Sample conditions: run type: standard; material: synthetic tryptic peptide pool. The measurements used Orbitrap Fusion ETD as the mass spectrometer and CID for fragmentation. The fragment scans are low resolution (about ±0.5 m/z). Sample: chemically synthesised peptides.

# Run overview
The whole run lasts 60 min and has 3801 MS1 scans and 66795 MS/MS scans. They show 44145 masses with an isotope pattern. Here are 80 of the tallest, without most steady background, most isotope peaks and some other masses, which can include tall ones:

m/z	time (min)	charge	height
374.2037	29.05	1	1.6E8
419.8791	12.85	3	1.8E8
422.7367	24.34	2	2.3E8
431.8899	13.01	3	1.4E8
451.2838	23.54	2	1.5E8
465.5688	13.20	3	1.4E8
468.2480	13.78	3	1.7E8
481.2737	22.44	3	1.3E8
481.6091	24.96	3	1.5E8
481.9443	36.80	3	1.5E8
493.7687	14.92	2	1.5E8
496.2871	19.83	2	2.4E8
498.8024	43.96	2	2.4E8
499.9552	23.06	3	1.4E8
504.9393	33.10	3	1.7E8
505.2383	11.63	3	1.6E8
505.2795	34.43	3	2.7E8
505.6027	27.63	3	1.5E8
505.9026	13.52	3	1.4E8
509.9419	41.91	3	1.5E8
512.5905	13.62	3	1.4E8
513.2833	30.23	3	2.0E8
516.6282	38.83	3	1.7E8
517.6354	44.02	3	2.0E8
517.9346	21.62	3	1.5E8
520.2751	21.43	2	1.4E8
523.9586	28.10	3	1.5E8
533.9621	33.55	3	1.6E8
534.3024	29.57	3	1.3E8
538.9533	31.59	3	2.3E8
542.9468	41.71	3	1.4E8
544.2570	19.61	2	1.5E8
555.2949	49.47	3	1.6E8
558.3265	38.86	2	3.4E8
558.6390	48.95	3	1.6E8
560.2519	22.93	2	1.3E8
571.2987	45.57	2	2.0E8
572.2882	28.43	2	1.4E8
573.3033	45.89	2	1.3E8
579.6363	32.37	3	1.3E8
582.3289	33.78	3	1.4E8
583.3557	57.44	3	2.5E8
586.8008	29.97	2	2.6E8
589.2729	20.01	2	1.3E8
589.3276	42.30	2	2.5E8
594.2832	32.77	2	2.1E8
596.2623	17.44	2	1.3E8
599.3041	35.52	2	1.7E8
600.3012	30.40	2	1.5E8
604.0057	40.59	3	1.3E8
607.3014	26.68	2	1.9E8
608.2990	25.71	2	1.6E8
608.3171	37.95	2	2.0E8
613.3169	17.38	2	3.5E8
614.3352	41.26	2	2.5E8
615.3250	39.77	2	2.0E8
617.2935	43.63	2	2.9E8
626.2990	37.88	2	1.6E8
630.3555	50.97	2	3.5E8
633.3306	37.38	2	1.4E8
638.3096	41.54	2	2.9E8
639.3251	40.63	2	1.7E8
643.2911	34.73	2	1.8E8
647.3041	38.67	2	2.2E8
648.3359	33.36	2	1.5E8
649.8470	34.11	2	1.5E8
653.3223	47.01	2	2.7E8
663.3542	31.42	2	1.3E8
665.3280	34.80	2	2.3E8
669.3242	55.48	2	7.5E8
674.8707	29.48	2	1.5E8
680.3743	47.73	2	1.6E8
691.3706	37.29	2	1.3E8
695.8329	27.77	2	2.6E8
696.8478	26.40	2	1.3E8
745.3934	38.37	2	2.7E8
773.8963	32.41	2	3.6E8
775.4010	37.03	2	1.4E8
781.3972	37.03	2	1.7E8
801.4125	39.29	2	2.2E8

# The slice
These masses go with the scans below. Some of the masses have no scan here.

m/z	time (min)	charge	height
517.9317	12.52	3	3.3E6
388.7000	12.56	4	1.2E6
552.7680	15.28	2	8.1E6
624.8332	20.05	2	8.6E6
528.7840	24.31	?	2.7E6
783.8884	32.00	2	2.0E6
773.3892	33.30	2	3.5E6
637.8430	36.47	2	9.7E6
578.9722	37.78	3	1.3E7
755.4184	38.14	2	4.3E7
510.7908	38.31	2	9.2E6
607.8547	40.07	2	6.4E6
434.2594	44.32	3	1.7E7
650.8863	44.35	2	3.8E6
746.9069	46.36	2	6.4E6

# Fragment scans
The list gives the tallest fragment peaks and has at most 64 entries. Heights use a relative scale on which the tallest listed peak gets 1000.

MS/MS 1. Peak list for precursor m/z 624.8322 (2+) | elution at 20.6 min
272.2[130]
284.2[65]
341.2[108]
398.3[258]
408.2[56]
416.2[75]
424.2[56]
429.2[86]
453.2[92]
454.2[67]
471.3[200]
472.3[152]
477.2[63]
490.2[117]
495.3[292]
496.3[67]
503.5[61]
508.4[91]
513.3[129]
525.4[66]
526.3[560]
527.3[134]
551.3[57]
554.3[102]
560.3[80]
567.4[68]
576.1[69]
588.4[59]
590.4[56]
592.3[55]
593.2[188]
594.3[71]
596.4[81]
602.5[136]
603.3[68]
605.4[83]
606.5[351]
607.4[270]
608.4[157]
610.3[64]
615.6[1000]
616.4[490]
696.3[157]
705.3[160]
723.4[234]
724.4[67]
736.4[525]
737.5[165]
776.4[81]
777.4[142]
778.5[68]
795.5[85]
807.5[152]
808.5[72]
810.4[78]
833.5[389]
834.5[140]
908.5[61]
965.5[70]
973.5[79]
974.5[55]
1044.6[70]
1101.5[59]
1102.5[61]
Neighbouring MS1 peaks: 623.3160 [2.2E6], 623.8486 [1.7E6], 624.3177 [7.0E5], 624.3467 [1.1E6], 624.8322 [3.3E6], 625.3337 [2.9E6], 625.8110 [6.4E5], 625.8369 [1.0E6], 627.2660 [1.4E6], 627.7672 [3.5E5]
Plausible peptides:
1) GEGTAPLPPPGQK, probability 98%
Annotated peaks:
272.2[130] unassigned
284.2[65] unassigned
341.2[108] unassigned
398.3[258] b5-H2O
408.2[56] unassigned
416.2[75] b5
424.2[56] unassigned
429.2[86] y4
453.2[92] y9²⁺
454.2[67] unassigned
471.3[200] unassigned
472.3[152] unassigned
477.2[63] unassigned
490.2[117] unassigned
495.3[292] b6-H2O
496.3[67] b6-H2O isotope
503.5[61] y10²⁺
508.4[91] y5-H2O
513.3[129] b6
525.4[66] unassigned
526.3[560] y5
527.3[134] y5 isotope
551.3[57] unassigned
554.3[102] unassigned
560.3[80] unassigned
567.4[68] unassigned
576.1[69] unassigned
588.4[59] unassigned
590.4[56] unassigned
592.3[55] unassigned
593.2[188] unassigned
594.3[71] unassigned
596.4[81] y12²⁺
602.5[136] unassigned
603.3[68] unassigned
605.4[83] unassigned
606.5[351] unassigned
607.4[270] unassigned
608.4[157] unassigned
610.3[64] unassigned
615.6[1000] p-H2O²⁺
616.4[490] unassigned
696.3[157] unassigned
705.3[160] b8-H2O
723.4[234] b8
724.4[67] b8 isotope
736.4[525] y7
737.5[165] y7 isotope
776.4[81] unassigned
777.4[142] unassigned
778.5[68] unassigned
795.5[85] unassigned
807.5[152] unassigned
808.5[72] unassigned
810.4[78] unassigned
833.5[389] y8
834.5[140] y8 isotope
908.5[61] unassigned
965.5[70] unassigned
973.5[79] unassigned
974.5[55] unassigned
1044.6[70] y11-H2O
1101.5[59] unassigned
1102.5[61] b12

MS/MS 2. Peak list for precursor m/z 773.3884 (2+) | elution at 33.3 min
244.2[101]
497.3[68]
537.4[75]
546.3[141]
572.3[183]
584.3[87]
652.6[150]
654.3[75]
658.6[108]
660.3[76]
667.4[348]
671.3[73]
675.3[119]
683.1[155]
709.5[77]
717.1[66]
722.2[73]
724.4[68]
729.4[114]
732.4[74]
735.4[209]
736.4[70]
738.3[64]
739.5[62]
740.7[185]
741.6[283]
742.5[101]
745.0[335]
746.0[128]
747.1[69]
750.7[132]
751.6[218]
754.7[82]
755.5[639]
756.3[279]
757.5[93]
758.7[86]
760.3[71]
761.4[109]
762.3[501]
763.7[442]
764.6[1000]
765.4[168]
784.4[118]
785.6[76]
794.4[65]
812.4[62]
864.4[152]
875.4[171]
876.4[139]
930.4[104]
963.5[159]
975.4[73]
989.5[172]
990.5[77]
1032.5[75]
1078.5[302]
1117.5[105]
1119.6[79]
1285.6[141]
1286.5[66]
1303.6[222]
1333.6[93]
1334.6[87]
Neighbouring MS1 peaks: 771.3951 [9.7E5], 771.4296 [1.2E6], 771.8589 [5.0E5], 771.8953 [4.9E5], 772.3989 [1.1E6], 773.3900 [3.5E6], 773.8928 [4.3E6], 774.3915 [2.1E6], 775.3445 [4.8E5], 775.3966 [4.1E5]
Plausible peptides:
1) LVTDQNISENWAR, probability 99%
Annotated peaks:
244.2[101] unassigned
497.3[68] unassigned
537.4[75] unassigned
546.3[141] y4
572.3[183] unassigned
584.3[87] unassigned
652.6[150] unassigned
654.3[75] b6-NH3
658.6[108] unassigned
660.3[76] unassigned
667.4[348] y11²⁺
671.3[73] b6
675.3[119] y5
683.1[155] unassigned
709.5[77] unassigned
717.1[66] y12²⁺
722.2[73] unassigned
724.4[68] unassigned
729.4[114] unassigned
732.4[74] unassigned
735.4[209] unassigned
736.4[70] unassigned
738.3[64] unassigned
739.5[62] unassigned
740.7[185] unassigned
741.6[283] unassigned
742.5[101] unassigned
745.0[335] unassigned
746.0[128] unassigned
747.1[69] unassigned
750.7[132] unassigned
751.6[218] unassigned
754.7[82] unassigned
755.5[639] unassigned
756.3[279] unassigned
757.5[93] unassigned
758.7[86] unassigned
760.3[71] unassigned
761.4[109] unassigned
762.3[501] y6
763.7[442] unassigned
764.6[1000] p-H2O²⁺
765.4[168] unassigned
784.4[118] b7
785.6[76] b7 isotope
794.4[65] unassigned
812.4[62] unassigned
864.4[152] unassigned
875.4[171] y7
876.4[139] unassigned
930.4[104] unassigned
963.5[159] unassigned
975.4[73] unassigned
989.5[172] y8
990.5[77] y8 isotope
1032.5[75] unassigned
1078.5[302] unassigned
1117.5[105] y9
1119.6[79] unassigned
1285.6[141] unassigned
1286.5[66] unassigned
1303.6[222] unassigned
1333.6[93] y11
1334.6[87] y11 isotope

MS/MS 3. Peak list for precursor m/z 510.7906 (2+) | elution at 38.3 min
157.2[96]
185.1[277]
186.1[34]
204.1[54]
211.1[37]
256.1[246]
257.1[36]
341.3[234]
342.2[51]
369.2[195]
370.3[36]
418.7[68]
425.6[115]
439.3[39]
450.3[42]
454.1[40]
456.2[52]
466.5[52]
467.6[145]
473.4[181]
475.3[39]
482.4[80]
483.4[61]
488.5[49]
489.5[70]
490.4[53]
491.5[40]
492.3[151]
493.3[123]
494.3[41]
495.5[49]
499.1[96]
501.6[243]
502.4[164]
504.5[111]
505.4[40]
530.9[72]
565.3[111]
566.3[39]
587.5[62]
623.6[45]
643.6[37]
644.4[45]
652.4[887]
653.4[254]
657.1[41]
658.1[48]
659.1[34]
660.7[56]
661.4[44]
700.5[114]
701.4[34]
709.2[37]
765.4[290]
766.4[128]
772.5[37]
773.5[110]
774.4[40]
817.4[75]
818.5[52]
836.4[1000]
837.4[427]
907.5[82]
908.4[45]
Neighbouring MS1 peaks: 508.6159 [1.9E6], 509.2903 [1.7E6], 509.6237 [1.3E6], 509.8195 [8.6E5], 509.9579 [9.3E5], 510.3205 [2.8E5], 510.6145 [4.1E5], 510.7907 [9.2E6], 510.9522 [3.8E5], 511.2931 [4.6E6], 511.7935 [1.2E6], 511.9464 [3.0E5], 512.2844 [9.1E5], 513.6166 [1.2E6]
Plausible peptides:
1) LAAISDFVGK, probability 99%
Annotated peaks:
157.2[96] a2
185.1[277] b2
186.1[34] unassigned
204.1[54] y2
211.1[37] unassigned
256.1[246] b3
257.1[36] unassigned
341.3[234] a4
342.2[51] unassigned
369.2[195] b4
370.3[36] b4 isotope
418.7[68] unassigned
425.6[115] unassigned
439.3[39] unassigned
450.3[42] y4
454.1[40] unassigned
456.2[52] b5
466.5[52] unassigned
467.6[145] unassigned
473.4[181] unassigned
475.3[39] unassigned
482.4[80] unassigned
483.4[61] unassigned
488.5[49] unassigned
489.5[70] unassigned
490.4[53] unassigned
491.5[40] unassigned
492.3[151] unassigned
493.3[123] unassigned
494.3[41] unassigned
495.5[49] unassigned
499.1[96] unassigned
501.6[243] p-H2O²⁺
502.4[164] unassigned
504.5[111] unassigned
505.4[40] unassigned
530.9[72] unassigned
565.3[111] y5
566.3[39] y5 isotope
587.5[62] unassigned
623.6[45] unassigned
643.6[37] unassigned
644.4[45] unassigned
652.4[887] y6
653.4[254] y6 isotope
657.1[41] unassigned
658.1[48] unassigned
659.1[34] unassigned
660.7[56] unassigned
661.4[44] unassigned
700.5[114] unassigned
701.4[34] unassigned
709.2[37] unassigned
765.4[290] y7
766.4[128] y7 isotope
772.5[37] unassigned
773.5[110] unassigned
774.4[40] unassigned
817.4[75] b8
818.5[52] unassigned
836.4[1000] y8
837.4[427] y8 isotope
907.5[82] y9
908.4[45] y9 isotope

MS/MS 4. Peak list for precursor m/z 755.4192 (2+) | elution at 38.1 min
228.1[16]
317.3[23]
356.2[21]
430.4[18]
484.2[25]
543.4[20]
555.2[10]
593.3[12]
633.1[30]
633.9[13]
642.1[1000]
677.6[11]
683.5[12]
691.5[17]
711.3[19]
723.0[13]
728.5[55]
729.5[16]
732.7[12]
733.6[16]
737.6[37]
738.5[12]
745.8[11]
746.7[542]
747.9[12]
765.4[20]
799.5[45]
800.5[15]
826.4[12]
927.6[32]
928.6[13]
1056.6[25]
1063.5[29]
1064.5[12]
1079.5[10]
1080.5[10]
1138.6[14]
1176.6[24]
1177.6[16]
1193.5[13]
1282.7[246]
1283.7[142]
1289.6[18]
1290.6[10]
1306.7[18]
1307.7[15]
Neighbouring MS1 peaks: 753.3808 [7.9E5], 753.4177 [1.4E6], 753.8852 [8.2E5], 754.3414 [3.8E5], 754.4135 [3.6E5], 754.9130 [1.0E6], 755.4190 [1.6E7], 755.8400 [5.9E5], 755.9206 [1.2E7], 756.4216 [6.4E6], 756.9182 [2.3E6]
Plausible peptides:
1) QVPEEQAGQLLLGK, probability 99%
Annotated peaks:
228.1[16] unassigned
317.3[23] y3
356.2[21] unassigned
430.4[18] unassigned
484.2[25] unassigned
543.4[20] y5
555.2[10] unassigned
593.3[12] unassigned
633.1[30] unassigned
633.9[13] unassigned
642.1[1000] y12²⁺
677.6[11] unassigned
683.5[12] unassigned
691.5[17] unassigned
711.3[19] unassigned
723.0[13] unassigned
728.5[55] y7
729.5[16] y7 isotope
732.7[12] unassigned
733.6[16] unassigned
737.6[37] unassigned
738.5[12] unassigned
745.8[11] unassigned
746.7[542] p-H2O²⁺
747.9[12] unassigned
765.4[20] unassigned
799.5[45] y8
800.5[15] y8 isotope
826.4[12] unassigned
927.6[32] y9
928.6[13] y9 isotope
1056.6[25] y10
1063.5[29] b10-NH3
1064.5[12] b10-NH3 isotope
1079.5[10] unassigned
1080.5[10] b10
1138.6[14] unassigned
1176.6[24] b11-NH3
1177.6[16] b11-NH3 isotope
1193.5[13] unassigned
1282.7[246] y12
1283.7[142] y12 isotope
1289.6[18] unassigned
1290.6[10] unassigned
1306.7[18] unassigned
1307.7[15] unassigned

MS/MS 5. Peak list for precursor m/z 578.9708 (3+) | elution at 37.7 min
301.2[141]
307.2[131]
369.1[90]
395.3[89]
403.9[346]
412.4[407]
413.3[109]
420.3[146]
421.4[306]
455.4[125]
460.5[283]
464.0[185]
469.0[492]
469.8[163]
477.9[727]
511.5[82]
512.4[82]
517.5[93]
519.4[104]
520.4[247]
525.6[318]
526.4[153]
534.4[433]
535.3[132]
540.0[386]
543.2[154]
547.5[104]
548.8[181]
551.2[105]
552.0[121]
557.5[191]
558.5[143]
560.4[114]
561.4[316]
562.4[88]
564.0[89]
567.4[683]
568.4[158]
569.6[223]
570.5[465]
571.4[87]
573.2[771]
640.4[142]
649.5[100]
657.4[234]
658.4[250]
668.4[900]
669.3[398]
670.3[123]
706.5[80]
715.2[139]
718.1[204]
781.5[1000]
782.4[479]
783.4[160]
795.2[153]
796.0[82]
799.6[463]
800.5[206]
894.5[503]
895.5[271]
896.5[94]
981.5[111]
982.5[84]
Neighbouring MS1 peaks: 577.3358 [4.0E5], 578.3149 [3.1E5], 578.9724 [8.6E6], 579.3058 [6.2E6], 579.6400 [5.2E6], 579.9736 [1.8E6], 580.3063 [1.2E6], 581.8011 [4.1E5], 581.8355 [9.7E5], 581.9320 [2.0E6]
Plausible peptides:
1) HYKNNPSLITFLC[Carbamidomethyl]K, probability 99%
Annotated peaks:
301.2[141] b2
307.2[131] y2
369.1[90] unassigned
395.3[89] unassigned
403.9[346] unassigned
412.4[407] b7-H2O²⁺
413.3[109] unassigned
420.3[146] y3
421.4[306] b7²⁺
455.4[125] unassigned
460.5[283] unassigned
464.0[185] unassigned
469.0[492] unassigned
469.8[163] unassigned
477.9[727] b8²⁺
511.5[82] unassigned
512.4[82] unassigned
517.5[93] unassigned
519.4[104] unassigned
520.4[247] unassigned
525.6[318] unassigned
526.4[153] unassigned
534.4[433] b9²⁺
535.3[132] unassigned
540.0[386] y9²⁺
543.2[154] b4
547.5[104] unassigned
548.8[181] unassigned
551.2[105] unassigned
552.0[121] unassigned
557.5[191] unassigned
558.5[143] unassigned
560.4[114] unassigned
561.4[316] unassigned
562.4[88] unassigned
564.0[89] unassigned
567.4[683] y4
568.4[158] y4 isotope
569.6[223] unassigned
570.5[465] unassigned
571.4[87] unassigned
573.2[771] p-H2O³⁺
640.4[142] unassigned
649.5[100] b11-H2O²⁺
657.4[234] b5
658.4[250] b11²⁺
668.4[900] y5
669.3[398] y5 isotope
670.3[123] unassigned
706.5[80] unassigned
715.2[139] b12²⁺
718.1[204] y12²⁺
781.5[1000] y6
782.4[479] y6 isotope
783.4[160] unassigned
795.2[153] b13²⁺
796.0[82] unassigned
799.6[463] y13²⁺
800.5[206] unassigned
894.5[503] y7
895.5[271] y7 isotope
896.5[94] unassigned
981.5[111] y8
982.5[84] y8 isotope

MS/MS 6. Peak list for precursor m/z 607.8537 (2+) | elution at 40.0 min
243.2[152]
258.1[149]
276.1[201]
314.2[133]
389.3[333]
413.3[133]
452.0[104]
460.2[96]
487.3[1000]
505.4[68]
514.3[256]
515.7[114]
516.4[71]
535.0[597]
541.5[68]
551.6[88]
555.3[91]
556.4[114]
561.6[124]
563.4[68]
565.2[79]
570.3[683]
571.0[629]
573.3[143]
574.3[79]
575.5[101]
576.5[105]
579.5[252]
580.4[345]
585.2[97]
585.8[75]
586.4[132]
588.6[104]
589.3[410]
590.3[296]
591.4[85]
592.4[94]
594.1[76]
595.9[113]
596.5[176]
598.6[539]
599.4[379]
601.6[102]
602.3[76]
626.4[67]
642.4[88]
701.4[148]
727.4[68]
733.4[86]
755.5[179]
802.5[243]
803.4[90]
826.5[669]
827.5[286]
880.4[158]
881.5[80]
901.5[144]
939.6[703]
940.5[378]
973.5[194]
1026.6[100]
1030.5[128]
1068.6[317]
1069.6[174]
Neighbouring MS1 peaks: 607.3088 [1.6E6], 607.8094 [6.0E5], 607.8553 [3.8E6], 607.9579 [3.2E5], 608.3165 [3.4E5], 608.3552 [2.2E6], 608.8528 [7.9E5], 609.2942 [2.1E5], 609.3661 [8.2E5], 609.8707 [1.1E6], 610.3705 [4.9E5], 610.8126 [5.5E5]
Plausible peptides:
1) ALEVTKLAIEAG, probability 99%
Annotated peaks:
243.2[152] unassigned
258.1[149] y3-H2O
276.1[201] y3
314.2[133] b3
389.3[333] y4
413.3[133] b4
452.0[104] unassigned
460.2[96] y5
487.3[1000] unassigned
505.4[68] unassigned
514.3[256] b5
515.7[114] unassigned
516.4[71] unassigned
535.0[597] b10²⁺
541.5[68] unassigned
551.6[88] unassigned
555.3[91] y6-H2O
556.4[114] unassigned
561.6[124] unassigned
563.4[68] y11-H2O²⁺
565.2[79] unassigned
570.3[683] b11²⁺
571.0[629] unassigned
573.3[143] y6
574.3[79] unassigned
575.5[101] unassigned
576.5[105] unassigned
579.5[252] unassigned
580.4[345] unassigned
585.2[97] unassigned
585.8[75] unassigned
586.4[132] unassigned
588.6[104] unassigned
589.3[410] unassigned
590.3[296] unassigned
591.4[85] unassigned
592.4[94] unassigned
594.1[76] unassigned
595.9[113] unassigned
596.5[176] unassigned
598.6[539] p-H2O²⁺
599.4[379] unassigned
601.6[102] unassigned
602.3[76] unassigned
626.4[67] unassigned
642.4[88] b6
701.4[148] y7
727.4[68] a7
733.4[86] unassigned
755.5[179] b7
802.5[243] y8
803.4[90] y8 isotope
826.5[669] b8
827.5[286] b8 isotope
880.4[158] unassigned
881.5[80] unassigned
901.5[144] y9
939.6[703] b9
940.5[378] b9 isotope
973.5[194] unassigned
1026.6[100] unassigned
1030.5[128] y10
1068.6[317] b10
1069.6[174] b10 isotope

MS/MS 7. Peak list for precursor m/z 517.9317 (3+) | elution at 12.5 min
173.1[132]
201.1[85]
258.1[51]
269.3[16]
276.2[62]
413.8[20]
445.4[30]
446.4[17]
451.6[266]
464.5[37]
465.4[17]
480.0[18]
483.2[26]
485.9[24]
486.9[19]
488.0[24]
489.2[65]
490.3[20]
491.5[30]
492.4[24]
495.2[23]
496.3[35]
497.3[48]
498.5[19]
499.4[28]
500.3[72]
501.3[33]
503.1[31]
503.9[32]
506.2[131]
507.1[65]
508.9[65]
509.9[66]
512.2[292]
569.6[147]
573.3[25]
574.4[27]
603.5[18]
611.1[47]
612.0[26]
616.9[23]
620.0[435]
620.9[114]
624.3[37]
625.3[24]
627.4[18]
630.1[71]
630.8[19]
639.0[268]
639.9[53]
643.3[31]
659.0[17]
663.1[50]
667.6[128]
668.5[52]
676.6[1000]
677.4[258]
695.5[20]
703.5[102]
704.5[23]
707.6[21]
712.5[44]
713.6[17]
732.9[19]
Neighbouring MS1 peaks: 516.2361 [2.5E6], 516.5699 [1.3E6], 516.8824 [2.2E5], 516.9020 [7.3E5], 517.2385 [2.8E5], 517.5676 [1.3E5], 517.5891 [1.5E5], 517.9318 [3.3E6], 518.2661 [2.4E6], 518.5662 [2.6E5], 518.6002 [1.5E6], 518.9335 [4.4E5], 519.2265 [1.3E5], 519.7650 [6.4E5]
Plausible peptides:
1) SLITHQQTHTEEK, probability 99%
Annotated peaks:
173.1[132] a2
201.1[85] b2
258.1[51] y2-H2O
269.3[16] unassigned
276.2[62] y2
413.8[20] unassigned
445.4[30] unassigned
446.4[17] unassigned
451.6[266] y11³⁺
464.5[37] unassigned
465.4[17] unassigned
480.0[18] unassigned
483.2[26] unassigned
485.9[24] unassigned
486.9[19] unassigned
488.0[24] unassigned
489.2[65] unassigned
490.3[20] unassigned
491.5[30] unassigned
492.4[24] unassigned
495.2[23] unassigned
496.3[35] unassigned
497.3[48] unassigned
498.5[19] unassigned
499.4[28] unassigned
500.3[72] unassigned
501.3[33] unassigned
503.1[31] unassigned
503.9[32] unassigned
506.2[131] y4
507.1[65] unassigned
508.9[65] unassigned
509.9[66] unassigned
512.2[292] p-H2O³⁺
569.6[147] y9²⁺
573.3[25] unassigned
574.4[27] unassigned
603.5[18] unassigned
611.1[47] unassigned
612.0[26] unassigned
616.9[23] unassigned
620.0[435] y10²⁺
620.9[114] unassigned
624.3[37] unassigned
625.3[24] unassigned
627.4[18] unassigned
630.1[71] unassigned
630.8[19] unassigned
639.0[268] b11²⁺
639.9[53] unassigned
643.3[31] y5
659.0[17] unassigned
663.1[50] unassigned
667.6[128] y11-H2O²⁺
668.5[52] unassigned
676.6[1000] y11²⁺
677.4[258] unassigned
695.5[20] unassigned
703.5[102] b12²⁺
704.5[23] unassigned
707.6[21] unassigned
712.5[44] unassigned
713.6[17] unassigned
732.9[19] unassigned

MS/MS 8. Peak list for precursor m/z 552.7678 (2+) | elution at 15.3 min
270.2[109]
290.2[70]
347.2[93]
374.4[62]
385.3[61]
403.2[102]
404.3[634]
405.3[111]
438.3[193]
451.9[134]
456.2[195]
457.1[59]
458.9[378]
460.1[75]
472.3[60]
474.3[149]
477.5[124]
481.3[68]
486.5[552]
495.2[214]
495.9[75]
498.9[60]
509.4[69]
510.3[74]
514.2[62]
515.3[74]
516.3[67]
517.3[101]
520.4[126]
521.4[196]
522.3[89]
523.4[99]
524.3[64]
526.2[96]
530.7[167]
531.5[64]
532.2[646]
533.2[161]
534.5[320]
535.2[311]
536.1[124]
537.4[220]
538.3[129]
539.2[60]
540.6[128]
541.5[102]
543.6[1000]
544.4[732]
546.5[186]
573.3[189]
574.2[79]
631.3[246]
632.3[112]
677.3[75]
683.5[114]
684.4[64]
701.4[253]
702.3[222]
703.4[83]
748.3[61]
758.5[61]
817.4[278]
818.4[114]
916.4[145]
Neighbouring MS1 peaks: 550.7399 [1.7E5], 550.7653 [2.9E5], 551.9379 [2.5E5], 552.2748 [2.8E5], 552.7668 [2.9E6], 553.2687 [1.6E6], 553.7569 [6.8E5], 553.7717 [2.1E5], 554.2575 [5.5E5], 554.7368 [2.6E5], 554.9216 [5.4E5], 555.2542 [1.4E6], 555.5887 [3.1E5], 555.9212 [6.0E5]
Plausible peptides:
1) STVDAVQGGRD, probability 99%
Annotated peaks:
270.2[109] b3-H2O
290.2[70] y2
347.2[93] y3
374.4[62] unassigned
385.3[61] b4-H2O
403.2[102] b4
404.3[634] y4
405.3[111] y4 isotope
438.3[193] unassigned
451.9[134] unassigned
456.2[195] b5-H2O
457.1[59] b5-H2O isotope
458.9[378] y9²⁺
460.1[75] unassigned
472.3[60] unassigned
474.3[149] b5
477.5[124] unassigned
481.3[68] unassigned
486.5[552] b10²⁺
495.2[214] unassigned
495.9[75] unassigned
498.9[60] unassigned
509.4[69] y10²⁺
510.3[74] unassigned
514.2[62] y5-H2O
515.3[74] y5-NH3
516.3[67] unassigned
517.3[101] unassigned
520.4[126] unassigned
521.4[196] unassigned
522.3[89] unassigned
523.4[99] unassigned
524.3[64] unassigned
526.2[96] unassigned
530.7[167] unassigned
531.5[64] unassigned
532.2[646] y5
533.2[161] y5 isotope
534.5[320] unassigned
535.2[311] unassigned
536.1[124] unassigned
537.4[220] unassigned
538.3[129] unassigned
539.2[60] unassigned
540.6[128] unassigned
541.5[102] unassigned
543.6[1000] p-H2O²⁺
544.4[732] unassigned
546.5[186] unassigned
573.3[189] b6
574.2[79] b6 isotope
631.3[246] y6
632.3[112] y6 isotope
677.3[75] unassigned
683.5[114] unassigned
684.4[64] unassigned
701.4[253] b7
702.3[222] y7
703.4[83] y7 isotope
748.3[61] unassigned
758.5[61] unassigned
817.4[278] y8
818.4[114] y8 isotope
916.4[145] y9

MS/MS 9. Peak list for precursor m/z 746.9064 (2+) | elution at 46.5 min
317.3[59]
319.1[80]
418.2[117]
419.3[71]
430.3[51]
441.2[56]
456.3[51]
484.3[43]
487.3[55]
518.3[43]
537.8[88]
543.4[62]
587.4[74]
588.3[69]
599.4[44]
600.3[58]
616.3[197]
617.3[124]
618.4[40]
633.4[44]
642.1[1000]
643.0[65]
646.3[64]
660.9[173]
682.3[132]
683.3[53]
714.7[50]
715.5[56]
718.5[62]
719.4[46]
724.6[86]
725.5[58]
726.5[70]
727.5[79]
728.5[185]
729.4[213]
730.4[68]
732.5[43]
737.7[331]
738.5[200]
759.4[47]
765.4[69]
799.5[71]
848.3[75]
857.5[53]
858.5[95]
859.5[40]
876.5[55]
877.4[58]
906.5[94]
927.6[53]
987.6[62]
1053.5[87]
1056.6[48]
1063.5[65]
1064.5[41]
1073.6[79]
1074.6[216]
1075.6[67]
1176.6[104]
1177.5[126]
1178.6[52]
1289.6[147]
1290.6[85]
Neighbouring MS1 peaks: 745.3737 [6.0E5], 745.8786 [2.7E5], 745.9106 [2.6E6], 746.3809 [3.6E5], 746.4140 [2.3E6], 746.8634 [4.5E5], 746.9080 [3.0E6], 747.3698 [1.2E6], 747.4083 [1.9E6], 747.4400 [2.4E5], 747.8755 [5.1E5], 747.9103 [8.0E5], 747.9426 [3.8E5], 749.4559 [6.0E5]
Compared with scan 4, this peptide measures about 17.03 Da lighter. Shared peaks include scan 4's y3, y5, y7, y8, y9, y10 and y12²⁺. Moved by the same mass: that scan's b10 to 1063.5.
Plausible peptides:
1) [Gln->pyro-Glu]-QVPEEQAGQLLLGK, probability 99%
Annotated peaks:
317.3[59] y3
319.1[80] unassigned
418.2[117] unassigned
419.3[71] unassigned
430.3[51] y4
441.2[56] unassigned
456.3[51] unassigned
484.3[43] unassigned
487.3[55] unassigned
518.3[43] unassigned
537.8[88] unassigned
543.4[62] y5
587.4[74] unassigned
588.3[69] unassigned
599.4[44] unassigned
600.3[58] unassigned
616.3[197] unassigned
617.3[124] unassigned
618.4[40] unassigned
633.4[44] unassigned
642.1[1000] y12²⁺
643.0[65] unassigned
646.3[64] unassigned
660.9[173] unassigned
682.3[132] unassigned
683.3[53] unassigned
714.7[50] unassigned
715.5[56] unassigned
718.5[62] unassigned
719.4[46] unassigned
724.6[86] unassigned
725.5[58] unassigned
726.5[70] unassigned
727.5[79] unassigned
728.5[185] y7
729.4[213] unassigned
730.4[68] unassigned
732.5[43] unassigned
737.7[331] p-H2O²⁺
738.5[200] unassigned
759.4[47] unassigned
765.4[69] b7
799.5[71] y8
848.3[75] unassigned
857.5[53] unassigned
858.5[95] unassigned
859.5[40] unassigned
876.5[55] unassigned
877.4[58] unassigned
906.5[94] unassigned
927.6[53] y9
987.6[62] unassigned
1053.5[87] unassigned
1056.6[48] y10
1063.5[65] b10
1064.5[41] b10 isotope
1073.6[79] unassigned
1074.6[216] unassigned
1075.6[67] unassigned
1176.6[104] b11
1177.5[126] unassigned
1178.6[52] unassigned
1289.6[147] b12
1290.6[85] b12 isotope

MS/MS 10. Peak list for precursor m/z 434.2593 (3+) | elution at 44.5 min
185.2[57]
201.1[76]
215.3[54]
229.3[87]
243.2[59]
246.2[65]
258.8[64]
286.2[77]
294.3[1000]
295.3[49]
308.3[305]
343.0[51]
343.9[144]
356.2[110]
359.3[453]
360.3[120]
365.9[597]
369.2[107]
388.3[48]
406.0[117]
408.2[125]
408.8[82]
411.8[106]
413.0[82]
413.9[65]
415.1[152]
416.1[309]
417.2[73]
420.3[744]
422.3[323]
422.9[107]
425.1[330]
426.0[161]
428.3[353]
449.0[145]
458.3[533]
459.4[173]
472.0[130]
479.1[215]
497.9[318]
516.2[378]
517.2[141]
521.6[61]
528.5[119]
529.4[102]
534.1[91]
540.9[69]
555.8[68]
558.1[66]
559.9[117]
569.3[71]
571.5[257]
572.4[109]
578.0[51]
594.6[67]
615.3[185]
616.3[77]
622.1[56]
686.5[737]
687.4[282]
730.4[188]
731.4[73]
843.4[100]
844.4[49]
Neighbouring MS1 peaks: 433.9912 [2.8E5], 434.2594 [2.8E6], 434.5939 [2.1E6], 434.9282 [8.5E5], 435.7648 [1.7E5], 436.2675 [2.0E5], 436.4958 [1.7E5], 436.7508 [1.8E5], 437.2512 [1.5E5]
Plausible peptides:
1) PRDFVDLVLVK, probability 99%
Annotated peaks:
185.2[57] b3²⁺
201.1[76] unassigned
215.3[54] unassigned
229.3[87] unassigned
243.2[59] unassigned
246.2[65] y2
258.8[64] b4²⁺
286.2[77] y5²⁺
294.3[1000] unassigned
295.3[49] unassigned
308.3[305] b5²⁺
343.0[51] unassigned
343.9[144] y6²⁺
356.2[110] unassigned
359.3[453] y3
360.3[120] y3 isotope
365.9[597] b6²⁺
369.2[107] b3
388.3[48] unassigned
406.0[117] unassigned
408.2[125] unassigned
408.8[82] unassigned
411.8[106] unassigned
413.0[82] unassigned
413.9[65] unassigned
415.1[152] unassigned
416.1[309] unassigned
417.2[73] unassigned
420.3[744] unassigned
422.3[323] b7²⁺
422.9[107] unassigned
425.1[330] unassigned
426.0[161] unassigned
428.3[353] p-H2O³⁺
449.0[145] unassigned
458.3[533] y4
459.4[173] y4 isotope
472.0[130] b8²⁺
479.1[215] unassigned
497.9[318] unassigned
516.2[378] b4
517.2[141] b4 isotope
521.6[61] unassigned
528.5[119] b9²⁺
529.4[102] unassigned
534.1[91] unassigned
540.9[69] unassigned
555.8[68] unassigned
558.1[66] unassigned
559.9[117] unassigned
569.3[71] unassigned
571.5[257] y5
572.4[109] y5 isotope
578.0[51] b10²⁺
594.6[67] unassigned
615.3[185] b5
616.3[77] b5 isotope
622.1[56] unassigned
686.5[737] y6
687.4[282] y6 isotope
730.4[188] b6
731.4[73] b6 isotope
843.4[100] b7
844.4[49] b7 isotope

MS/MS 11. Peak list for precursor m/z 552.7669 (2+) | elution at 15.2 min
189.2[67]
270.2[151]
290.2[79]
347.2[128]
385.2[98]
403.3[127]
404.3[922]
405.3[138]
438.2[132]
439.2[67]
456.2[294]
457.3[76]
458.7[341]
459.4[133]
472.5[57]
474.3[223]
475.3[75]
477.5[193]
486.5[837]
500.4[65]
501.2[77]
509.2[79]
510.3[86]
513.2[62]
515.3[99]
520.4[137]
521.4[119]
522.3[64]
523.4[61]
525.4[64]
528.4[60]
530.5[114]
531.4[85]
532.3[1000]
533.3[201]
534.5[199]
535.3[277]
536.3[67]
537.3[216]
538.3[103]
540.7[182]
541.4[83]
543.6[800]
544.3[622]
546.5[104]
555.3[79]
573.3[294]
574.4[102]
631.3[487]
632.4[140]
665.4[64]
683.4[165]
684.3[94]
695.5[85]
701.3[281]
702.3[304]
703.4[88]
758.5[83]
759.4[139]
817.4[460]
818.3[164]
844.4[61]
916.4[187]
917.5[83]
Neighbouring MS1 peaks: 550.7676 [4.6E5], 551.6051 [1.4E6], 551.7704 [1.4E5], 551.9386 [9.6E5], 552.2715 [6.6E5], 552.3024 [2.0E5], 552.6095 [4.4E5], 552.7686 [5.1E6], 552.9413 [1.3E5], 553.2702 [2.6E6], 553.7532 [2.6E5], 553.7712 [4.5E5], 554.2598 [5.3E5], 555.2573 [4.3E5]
The same precursor as scan 8 and at about the same time. Shared peaks include that scan's y4, y5, y6, y7, y8, y9, y9²⁺ and y10²⁺.
Plausible peptides:
1) STVDAVQGGRD, probability 99%
Annotated peaks:
189.2[67] b2
270.2[151] b3-H2O
290.2[79] y2
347.2[128] y3
385.2[98] b4-H2O
403.3[127] b4
404.3[922] y4
405.3[138] y4 isotope
438.2[132] unassigned
439.2[67] unassigned
456.2[294] b5-H2O
457.3[76] b5-H2O isotope
458.7[341] y9²⁺
459.4[133] unassigned
472.5[57] unassigned
474.3[223] b5
475.3[75] b5 isotope
477.5[193] unassigned
486.5[837] b10²⁺
500.4[65] y10-H2O²⁺
501.2[77] unassigned
509.2[79] y10²⁺
510.3[86] unassigned
513.2[62] unassigned
515.3[99] y5-NH3
520.4[137] unassigned
521.4[119] unassigned
522.3[64] unassigned
523.4[61] unassigned
525.4[64] unassigned
528.4[60] unassigned
530.5[114] unassigned
531.4[85] unassigned
532.3[1000] y5
533.3[201] y5 isotope
534.5[199] unassigned
535.3[277] unassigned
536.3[67] unassigned
537.3[216] unassigned
538.3[103] unassigned
540.7[182] unassigned
541.4[83] unassigned
543.6[800] p-H2O²⁺
544.3[622] unassigned
546.5[104] unassigned
555.3[79] b6-H2O
573.3[294] b6
574.4[102] b6 isotope
631.3[487] y6
632.4[140] y6 isotope
665.4[64] unassigned
683.4[165] b7-H2O
684.3[94] unassigned
695.5[85] unassigned
701.3[281] b7
702.3[304] y7
703.4[88] y7 isotope
758.5[83] b8
759.4[139] unassigned
817.4[460] y8
818.3[164] y8 isotope
844.4[61] unassigned
916.4[187] y9
917.5[83] y9 isotope

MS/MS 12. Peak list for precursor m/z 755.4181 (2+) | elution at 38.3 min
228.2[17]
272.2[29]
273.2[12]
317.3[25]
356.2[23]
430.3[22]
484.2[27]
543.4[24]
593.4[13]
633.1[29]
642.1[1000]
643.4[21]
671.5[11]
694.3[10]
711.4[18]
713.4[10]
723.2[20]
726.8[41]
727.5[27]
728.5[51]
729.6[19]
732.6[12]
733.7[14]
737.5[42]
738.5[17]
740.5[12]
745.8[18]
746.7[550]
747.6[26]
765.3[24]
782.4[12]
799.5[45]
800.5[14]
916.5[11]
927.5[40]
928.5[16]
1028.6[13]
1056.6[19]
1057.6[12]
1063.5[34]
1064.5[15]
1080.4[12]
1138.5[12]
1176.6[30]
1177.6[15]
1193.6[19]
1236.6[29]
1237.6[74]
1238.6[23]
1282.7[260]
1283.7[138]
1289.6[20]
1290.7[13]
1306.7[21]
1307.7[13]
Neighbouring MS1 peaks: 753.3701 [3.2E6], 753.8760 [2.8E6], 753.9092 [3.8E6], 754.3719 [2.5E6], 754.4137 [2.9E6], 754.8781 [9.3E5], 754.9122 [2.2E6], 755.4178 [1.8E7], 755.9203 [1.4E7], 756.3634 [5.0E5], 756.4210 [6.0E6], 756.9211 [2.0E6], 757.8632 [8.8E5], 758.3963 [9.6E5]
The same precursor as scan 4 and at about the same time. Shared peaks include scan 4's y3, y5, y7, y8, y9, y12 and y12²⁺.
Plausible peptides:
1) QVPEEQAGQLLLGK, probability 99%
Annotated peaks:
228.2[17] unassigned
272.2[29] unassigned
273.2[12] unassigned
317.3[25] y3
356.2[23] unassigned
430.3[22] y4
484.2[27] unassigned
543.4[24] y5
593.4[13] unassigned
633.1[29] unassigned
642.1[1000] y12²⁺
643.4[21] unassigned
671.5[11] y6
694.3[10] unassigned
711.4[18] unassigned
713.4[10] unassigned
723.2[20] unassigned
726.8[41] unassigned
727.5[27] unassigned
728.5[51] y7
729.6[19] y7 isotope
732.6[12] unassigned
733.7[14] unassigned
737.5[42] unassigned
738.5[17] unassigned
740.5[12] unassigned
745.8[18] unassigned
746.7[550] p-H2O²⁺
747.6[26] unassigned
765.3[24] b7-NH3
782.4[12] unassigned
799.5[45] y8
800.5[14] y8 isotope
916.5[11] unassigned
927.5[40] y9
928.5[16] y9 isotope
1028.6[13] unassigned
1056.6[19] unassigned
1057.6[12] unassigned
1063.5[34] b10-NH3
1064.5[15] b10-NH3 isotope
1080.4[12] unassigned
1138.5[12] unassigned
1176.6[30] b11-NH3
1177.6[15] b11-NH3 isotope
1193.6[19] unassigned
1236.6[29] unassigned
1237.6[74] unassigned
1238.6[23] unassigned
1282.7[260] y12
1283.7[138] y12 isotope
1289.6[20] b12-NH3
1290.7[13] b12-NH3 isotope
1306.7[21] b12
1307.7[13] b12 isotope

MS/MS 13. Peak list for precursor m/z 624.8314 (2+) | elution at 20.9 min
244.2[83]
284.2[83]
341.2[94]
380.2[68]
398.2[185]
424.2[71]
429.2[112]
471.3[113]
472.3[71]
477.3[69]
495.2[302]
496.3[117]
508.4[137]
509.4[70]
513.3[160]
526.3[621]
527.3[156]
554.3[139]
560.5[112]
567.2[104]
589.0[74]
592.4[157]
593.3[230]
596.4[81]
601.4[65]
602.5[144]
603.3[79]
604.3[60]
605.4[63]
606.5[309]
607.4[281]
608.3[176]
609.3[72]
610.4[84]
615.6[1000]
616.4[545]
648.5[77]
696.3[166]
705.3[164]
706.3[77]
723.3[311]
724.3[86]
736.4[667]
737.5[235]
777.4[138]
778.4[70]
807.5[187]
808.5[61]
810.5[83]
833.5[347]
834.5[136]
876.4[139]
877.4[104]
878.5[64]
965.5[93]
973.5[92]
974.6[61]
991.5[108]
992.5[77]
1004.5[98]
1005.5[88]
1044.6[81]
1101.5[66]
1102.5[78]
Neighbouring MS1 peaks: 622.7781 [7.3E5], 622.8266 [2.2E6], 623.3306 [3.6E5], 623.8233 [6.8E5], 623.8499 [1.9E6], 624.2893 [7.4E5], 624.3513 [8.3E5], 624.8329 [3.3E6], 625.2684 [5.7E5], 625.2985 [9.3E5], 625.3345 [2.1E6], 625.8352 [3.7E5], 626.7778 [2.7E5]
Same precursor as scan 1 and at about the same time. Shared peaks include scan 1's b6, b8, b12, y4, y5, y7, y8 and y12²⁺.
Plausible peptides:
1) GEGTAPLPPPGQK, probability 99%
Annotated peaks:
244.2[83] b3
284.2[83] unassigned
341.2[94] unassigned
380.2[68] unassigned
398.2[185] b5-H2O
424.2[71] unassigned
429.2[112] y4
471.3[113] unassigned
472.3[71] unassigned
477.3[69] unassigned
495.2[302] b6-H2O
496.3[117] b6-H2O isotope
508.4[137] y5-H2O
509.4[70] unassigned
513.3[160] b6
526.3[621] y5
527.3[156] y5 isotope
554.3[139] unassigned
560.5[112] unassigned
567.2[104] unassigned
589.0[74] unassigned
592.4[157] unassigned
593.3[230] unassigned
596.4[81] y12²⁺
601.4[65] unassigned
602.5[144] unassigned
603.3[79] unassigned
604.3[60] unassigned
605.4[63] y6-H2O
606.5[309] unassigned
607.4[281] unassigned
608.3[176] unassigned
609.3[72] unassigned
610.4[84] unassigned
615.6[1000] p-H2O²⁺
616.4[545] unassigned
648.5[77] unassigned
696.3[166] unassigned
705.3[164] b8-H2O
706.3[77] b8-H2O isotope
723.3[311] b8
724.3[86] b8 isotope
736.4[667] y7
737.5[235] y7 isotope
777.4[138] unassigned
778.4[70] unassigned
807.5[187] unassigned
808.5[61] unassigned
810.5[83] unassigned
833.5[347] y8
834.5[136] y8 isotope
876.4[139] unassigned
877.4[104] unassigned
878.5[64] unassigned
965.5[93] unassigned
973.5[92] unassigned
974.6[61] unassigned
991.5[108] unassigned
992.5[77] unassigned
1004.5[98] unassigned
1005.5[88] unassigned
1044.6[81] y11-H2O
1101.5[66] unassigned
1102.5[78] b12

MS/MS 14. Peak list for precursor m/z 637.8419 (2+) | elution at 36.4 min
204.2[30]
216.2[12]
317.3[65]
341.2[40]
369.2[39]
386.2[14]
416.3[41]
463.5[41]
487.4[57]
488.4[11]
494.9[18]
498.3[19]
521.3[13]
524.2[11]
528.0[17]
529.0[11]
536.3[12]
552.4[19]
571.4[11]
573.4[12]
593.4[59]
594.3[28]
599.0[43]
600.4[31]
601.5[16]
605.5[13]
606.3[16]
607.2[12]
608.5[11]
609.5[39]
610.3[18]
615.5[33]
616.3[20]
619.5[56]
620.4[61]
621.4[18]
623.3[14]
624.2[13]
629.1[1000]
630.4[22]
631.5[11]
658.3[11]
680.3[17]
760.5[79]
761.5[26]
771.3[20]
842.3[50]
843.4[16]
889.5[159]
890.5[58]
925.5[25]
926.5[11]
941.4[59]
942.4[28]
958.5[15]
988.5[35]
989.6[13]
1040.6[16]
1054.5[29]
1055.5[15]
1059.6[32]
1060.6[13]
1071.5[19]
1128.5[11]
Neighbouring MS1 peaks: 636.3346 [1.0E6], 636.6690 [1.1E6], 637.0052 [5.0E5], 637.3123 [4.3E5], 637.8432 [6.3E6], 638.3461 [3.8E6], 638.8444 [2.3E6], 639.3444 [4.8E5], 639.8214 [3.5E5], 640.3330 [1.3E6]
Plausible peptides:
1) QSAVEC[Carbamidomethyl]IAVLGK, probability 99%
Annotated peaks:
204.2[30] y2
216.2[12] unassigned
317.3[65] y3
341.2[40] unassigned
369.2[39] b4-NH3
386.2[14] unassigned
416.3[41] y4
463.5[41] unassigned
487.4[57] y5
488.4[11] y5 isotope
494.9[18] unassigned
498.3[19] unassigned
521.3[13] unassigned
524.2[11] unassigned
528.0[17] unassigned
529.0[11] unassigned
536.3[12] unassigned
552.4[19] unassigned
571.4[11] unassigned
573.4[12] unassigned
593.4[59] unassigned
594.3[28] unassigned
599.0[43] unassigned
600.4[31] y6
601.5[16] y6 isotope
605.5[13] unassigned
606.3[16] unassigned
607.2[12] unassigned
608.5[11] unassigned
609.5[39] unassigned
610.3[18] unassigned
615.5[33] unassigned
616.3[20] unassigned
619.5[56] unassigned
620.4[61] unassigned
621.4[18] unassigned
623.3[14] unassigned
624.2[13] unassigned
629.1[1000] p-H2O²⁺
630.4[22] unassigned
631.5[11] unassigned
658.3[11] unassigned
680.3[17] unassigned
760.5[79] y7
761.5[26] y7 isotope
771.3[20] b7-NH3
842.3[50] b8-NH3
843.4[16] b8-NH3 isotope
889.5[159] y8
890.5[58] y8 isotope
925.5[25] unassigned
926.5[11] unassigned
941.4[59] b9-NH3
942.4[28] b9-NH3 isotope
958.5[15] unassigned
988.5[35] y9
989.6[13] y9 isotope
1040.6[16] unassigned
1054.5[29] b10-NH3
1055.5[15] b10-NH3 isotope
1059.6[32] y10
1060.6[13] y10 isotope
1071.5[19] unassigned
1128.5[11] unassigned

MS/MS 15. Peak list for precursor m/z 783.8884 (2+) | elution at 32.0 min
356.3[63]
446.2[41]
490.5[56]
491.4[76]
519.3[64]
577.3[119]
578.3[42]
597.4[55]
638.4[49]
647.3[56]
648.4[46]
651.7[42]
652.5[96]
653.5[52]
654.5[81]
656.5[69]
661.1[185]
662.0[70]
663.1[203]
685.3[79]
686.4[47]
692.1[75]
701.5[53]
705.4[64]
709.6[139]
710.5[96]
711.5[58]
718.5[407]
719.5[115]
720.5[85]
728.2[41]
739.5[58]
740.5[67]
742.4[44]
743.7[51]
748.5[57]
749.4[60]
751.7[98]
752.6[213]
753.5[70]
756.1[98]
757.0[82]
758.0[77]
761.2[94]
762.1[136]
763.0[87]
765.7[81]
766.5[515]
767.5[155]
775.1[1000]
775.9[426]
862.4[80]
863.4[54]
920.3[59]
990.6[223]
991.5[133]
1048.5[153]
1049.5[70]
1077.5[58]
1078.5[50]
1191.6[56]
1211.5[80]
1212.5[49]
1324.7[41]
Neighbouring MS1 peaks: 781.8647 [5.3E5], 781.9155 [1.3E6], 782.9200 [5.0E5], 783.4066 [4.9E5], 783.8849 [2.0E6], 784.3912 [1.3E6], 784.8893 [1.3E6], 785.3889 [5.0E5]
Plausible peptides:
1) LELYKNTQSNEDL, probability 99%
Annotated peaks:
356.3[63] b3
446.2[41] unassigned
490.5[56] unassigned
491.4[76] a4
519.3[64] b4
577.3[119] y5
578.3[42] y5 isotope
597.4[55] unassigned
638.4[49] unassigned
647.3[56] b5
648.4[46] unassigned
651.7[42] unassigned
652.5[96] unassigned
653.5[52] unassigned
654.5[81] unassigned
656.5[69] unassigned
661.1[185] b11²⁺
662.0[70] unassigned
663.1[203] y11²⁺
685.3[79] unassigned
686.4[47] unassigned
692.1[75] unassigned
701.5[53] unassigned
705.4[64] y6
709.6[139] unassigned
710.5[96] unassigned
711.5[58] unassigned
718.5[407] b12²⁺ or y12-H2O²⁺
719.5[115] unassigned
720.5[85] unassigned
728.2[41] unassigned
739.5[58] unassigned
740.5[67] unassigned
742.4[44] unassigned
743.7[51] unassigned
748.5[57] unassigned
749.4[60] unassigned
751.7[98] unassigned
752.6[213] unassigned
753.5[70] unassigned
756.1[98] unassigned
757.0[82] unassigned
758.0[77] unassigned
761.2[94] b6
762.1[136] unassigned
763.0[87] unassigned
765.7[81] unassigned
766.5[515] unassigned
767.5[155] unassigned
775.1[1000] p-H2O²⁺
775.9[426] unassigned
862.4[80] b7
863.4[54] b7 isotope
920.3[59] y8
990.6[223] b8
991.5[133] b8 isotope
1048.5[153] y9
1049.5[70] y9 isotope
1077.5[58] b9
1078.5[50] b9 isotope
1191.6[56] b10
1211.5[80] y10
1212.5[49] y10 isotope
1324.7[41] y11

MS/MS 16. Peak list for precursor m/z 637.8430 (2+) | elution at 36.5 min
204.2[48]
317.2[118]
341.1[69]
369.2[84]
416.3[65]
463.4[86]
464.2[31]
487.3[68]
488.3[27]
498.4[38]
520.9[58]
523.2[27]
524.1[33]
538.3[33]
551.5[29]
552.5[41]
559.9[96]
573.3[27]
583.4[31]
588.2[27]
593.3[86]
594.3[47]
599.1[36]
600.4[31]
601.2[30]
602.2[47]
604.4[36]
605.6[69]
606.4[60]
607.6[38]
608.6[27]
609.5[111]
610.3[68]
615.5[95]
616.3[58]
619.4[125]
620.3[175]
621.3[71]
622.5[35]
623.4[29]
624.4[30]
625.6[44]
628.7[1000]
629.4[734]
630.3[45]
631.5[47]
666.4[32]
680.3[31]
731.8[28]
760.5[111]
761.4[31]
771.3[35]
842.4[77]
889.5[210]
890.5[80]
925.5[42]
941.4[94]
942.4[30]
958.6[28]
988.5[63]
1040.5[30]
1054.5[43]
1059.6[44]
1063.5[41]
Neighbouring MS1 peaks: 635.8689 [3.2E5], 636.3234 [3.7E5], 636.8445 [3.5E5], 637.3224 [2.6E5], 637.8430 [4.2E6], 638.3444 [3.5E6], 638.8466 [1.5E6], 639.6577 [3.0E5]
Same precursor as scan 14 and at about the same time. The peaks in common include that scan's y2, y3, y4, y6, y7, y8, y9 and y10.
Plausible peptides:
1) QSAVEC[Carbamidomethyl]IAVLGK, probability 99%
Annotated peaks:
204.2[48] y2
317.2[118] y3
341.1[69] unassigned
369.2[84] b4-NH3
416.3[65] y4
463.4[86] unassigned
464.2[31] unassigned
487.3[68] unassigned
488.3[27] unassigned
498.4[38] b5-NH3
520.9[58] unassigned
523.2[27] unassigned
524.1[33] unassigned
538.3[33] unassigned
551.5[29] unassigned
552.5[41] unassigned
559.9[96] unassigned
573.3[27] unassigned
583.4[31] y6-NH3
588.2[27] unassigned
593.3[86] unassigned
594.3[47] unassigned
599.1[36] unassigned
600.4[31] y6
601.2[30] unassigned
602.2[47] unassigned
604.4[36] unassigned
605.6[69] unassigned
606.4[60] unassigned
607.6[38] unassigned
608.6[27] unassigned
609.5[111] unassigned
610.3[68] unassigned
615.5[95] unassigned
616.3[58] unassigned
619.4[125] unassigned
620.3[175] unassigned
621.3[71] unassigned
622.5[35] unassigned
623.4[29] unassigned
624.4[30] unassigned
625.6[44] unassigned
628.7[1000] p-H2O²⁺
629.4[734] unassigned
630.3[45] unassigned
631.5[47] unassigned
666.4[32] unassigned
680.3[31] unassigned
731.8[28] unassigned
760.5[111] y7
761.4[31] y7 isotope
771.3[35] b7-NH3
842.4[77] b8-NH3
889.5[210] y8
890.5[80] y8 isotope
925.5[42] unassigned
941.4[94] b9-NH3
942.4[30] b9-NH3 isotope
958.6[28] b9
988.5[63] y9
1040.5[30] unassigned
1054.5[43] b10-NH3
1059.6[44] y10
1063.5[41] unassigned

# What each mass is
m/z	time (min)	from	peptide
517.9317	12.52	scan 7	SLITHQQTHTEEK
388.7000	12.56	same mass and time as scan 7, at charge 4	SLITHQQTHTEEK
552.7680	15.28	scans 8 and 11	STVDAVQGGRD
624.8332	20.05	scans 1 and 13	GEGTAPLPPPGQK
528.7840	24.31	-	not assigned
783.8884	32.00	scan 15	LELYKNTQSNEDL
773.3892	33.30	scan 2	LVTDQNISENWAR
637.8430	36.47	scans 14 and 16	QSAVEC[Carbamidomethyl]IAVLGK
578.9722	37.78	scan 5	HYKNNPSLITFLC[Carbamidomethyl]K
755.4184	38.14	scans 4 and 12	QVPEEQAGQLLLGK
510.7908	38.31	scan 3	LAAISDFVGK
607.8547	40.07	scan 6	ALEVTKLAIEAG
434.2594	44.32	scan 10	PRDFVDLVLVK
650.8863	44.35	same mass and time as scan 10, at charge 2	PRDFVDLVLVK
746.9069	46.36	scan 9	[Gln->pyro-Glu]-QVPEEQAGQLLLGK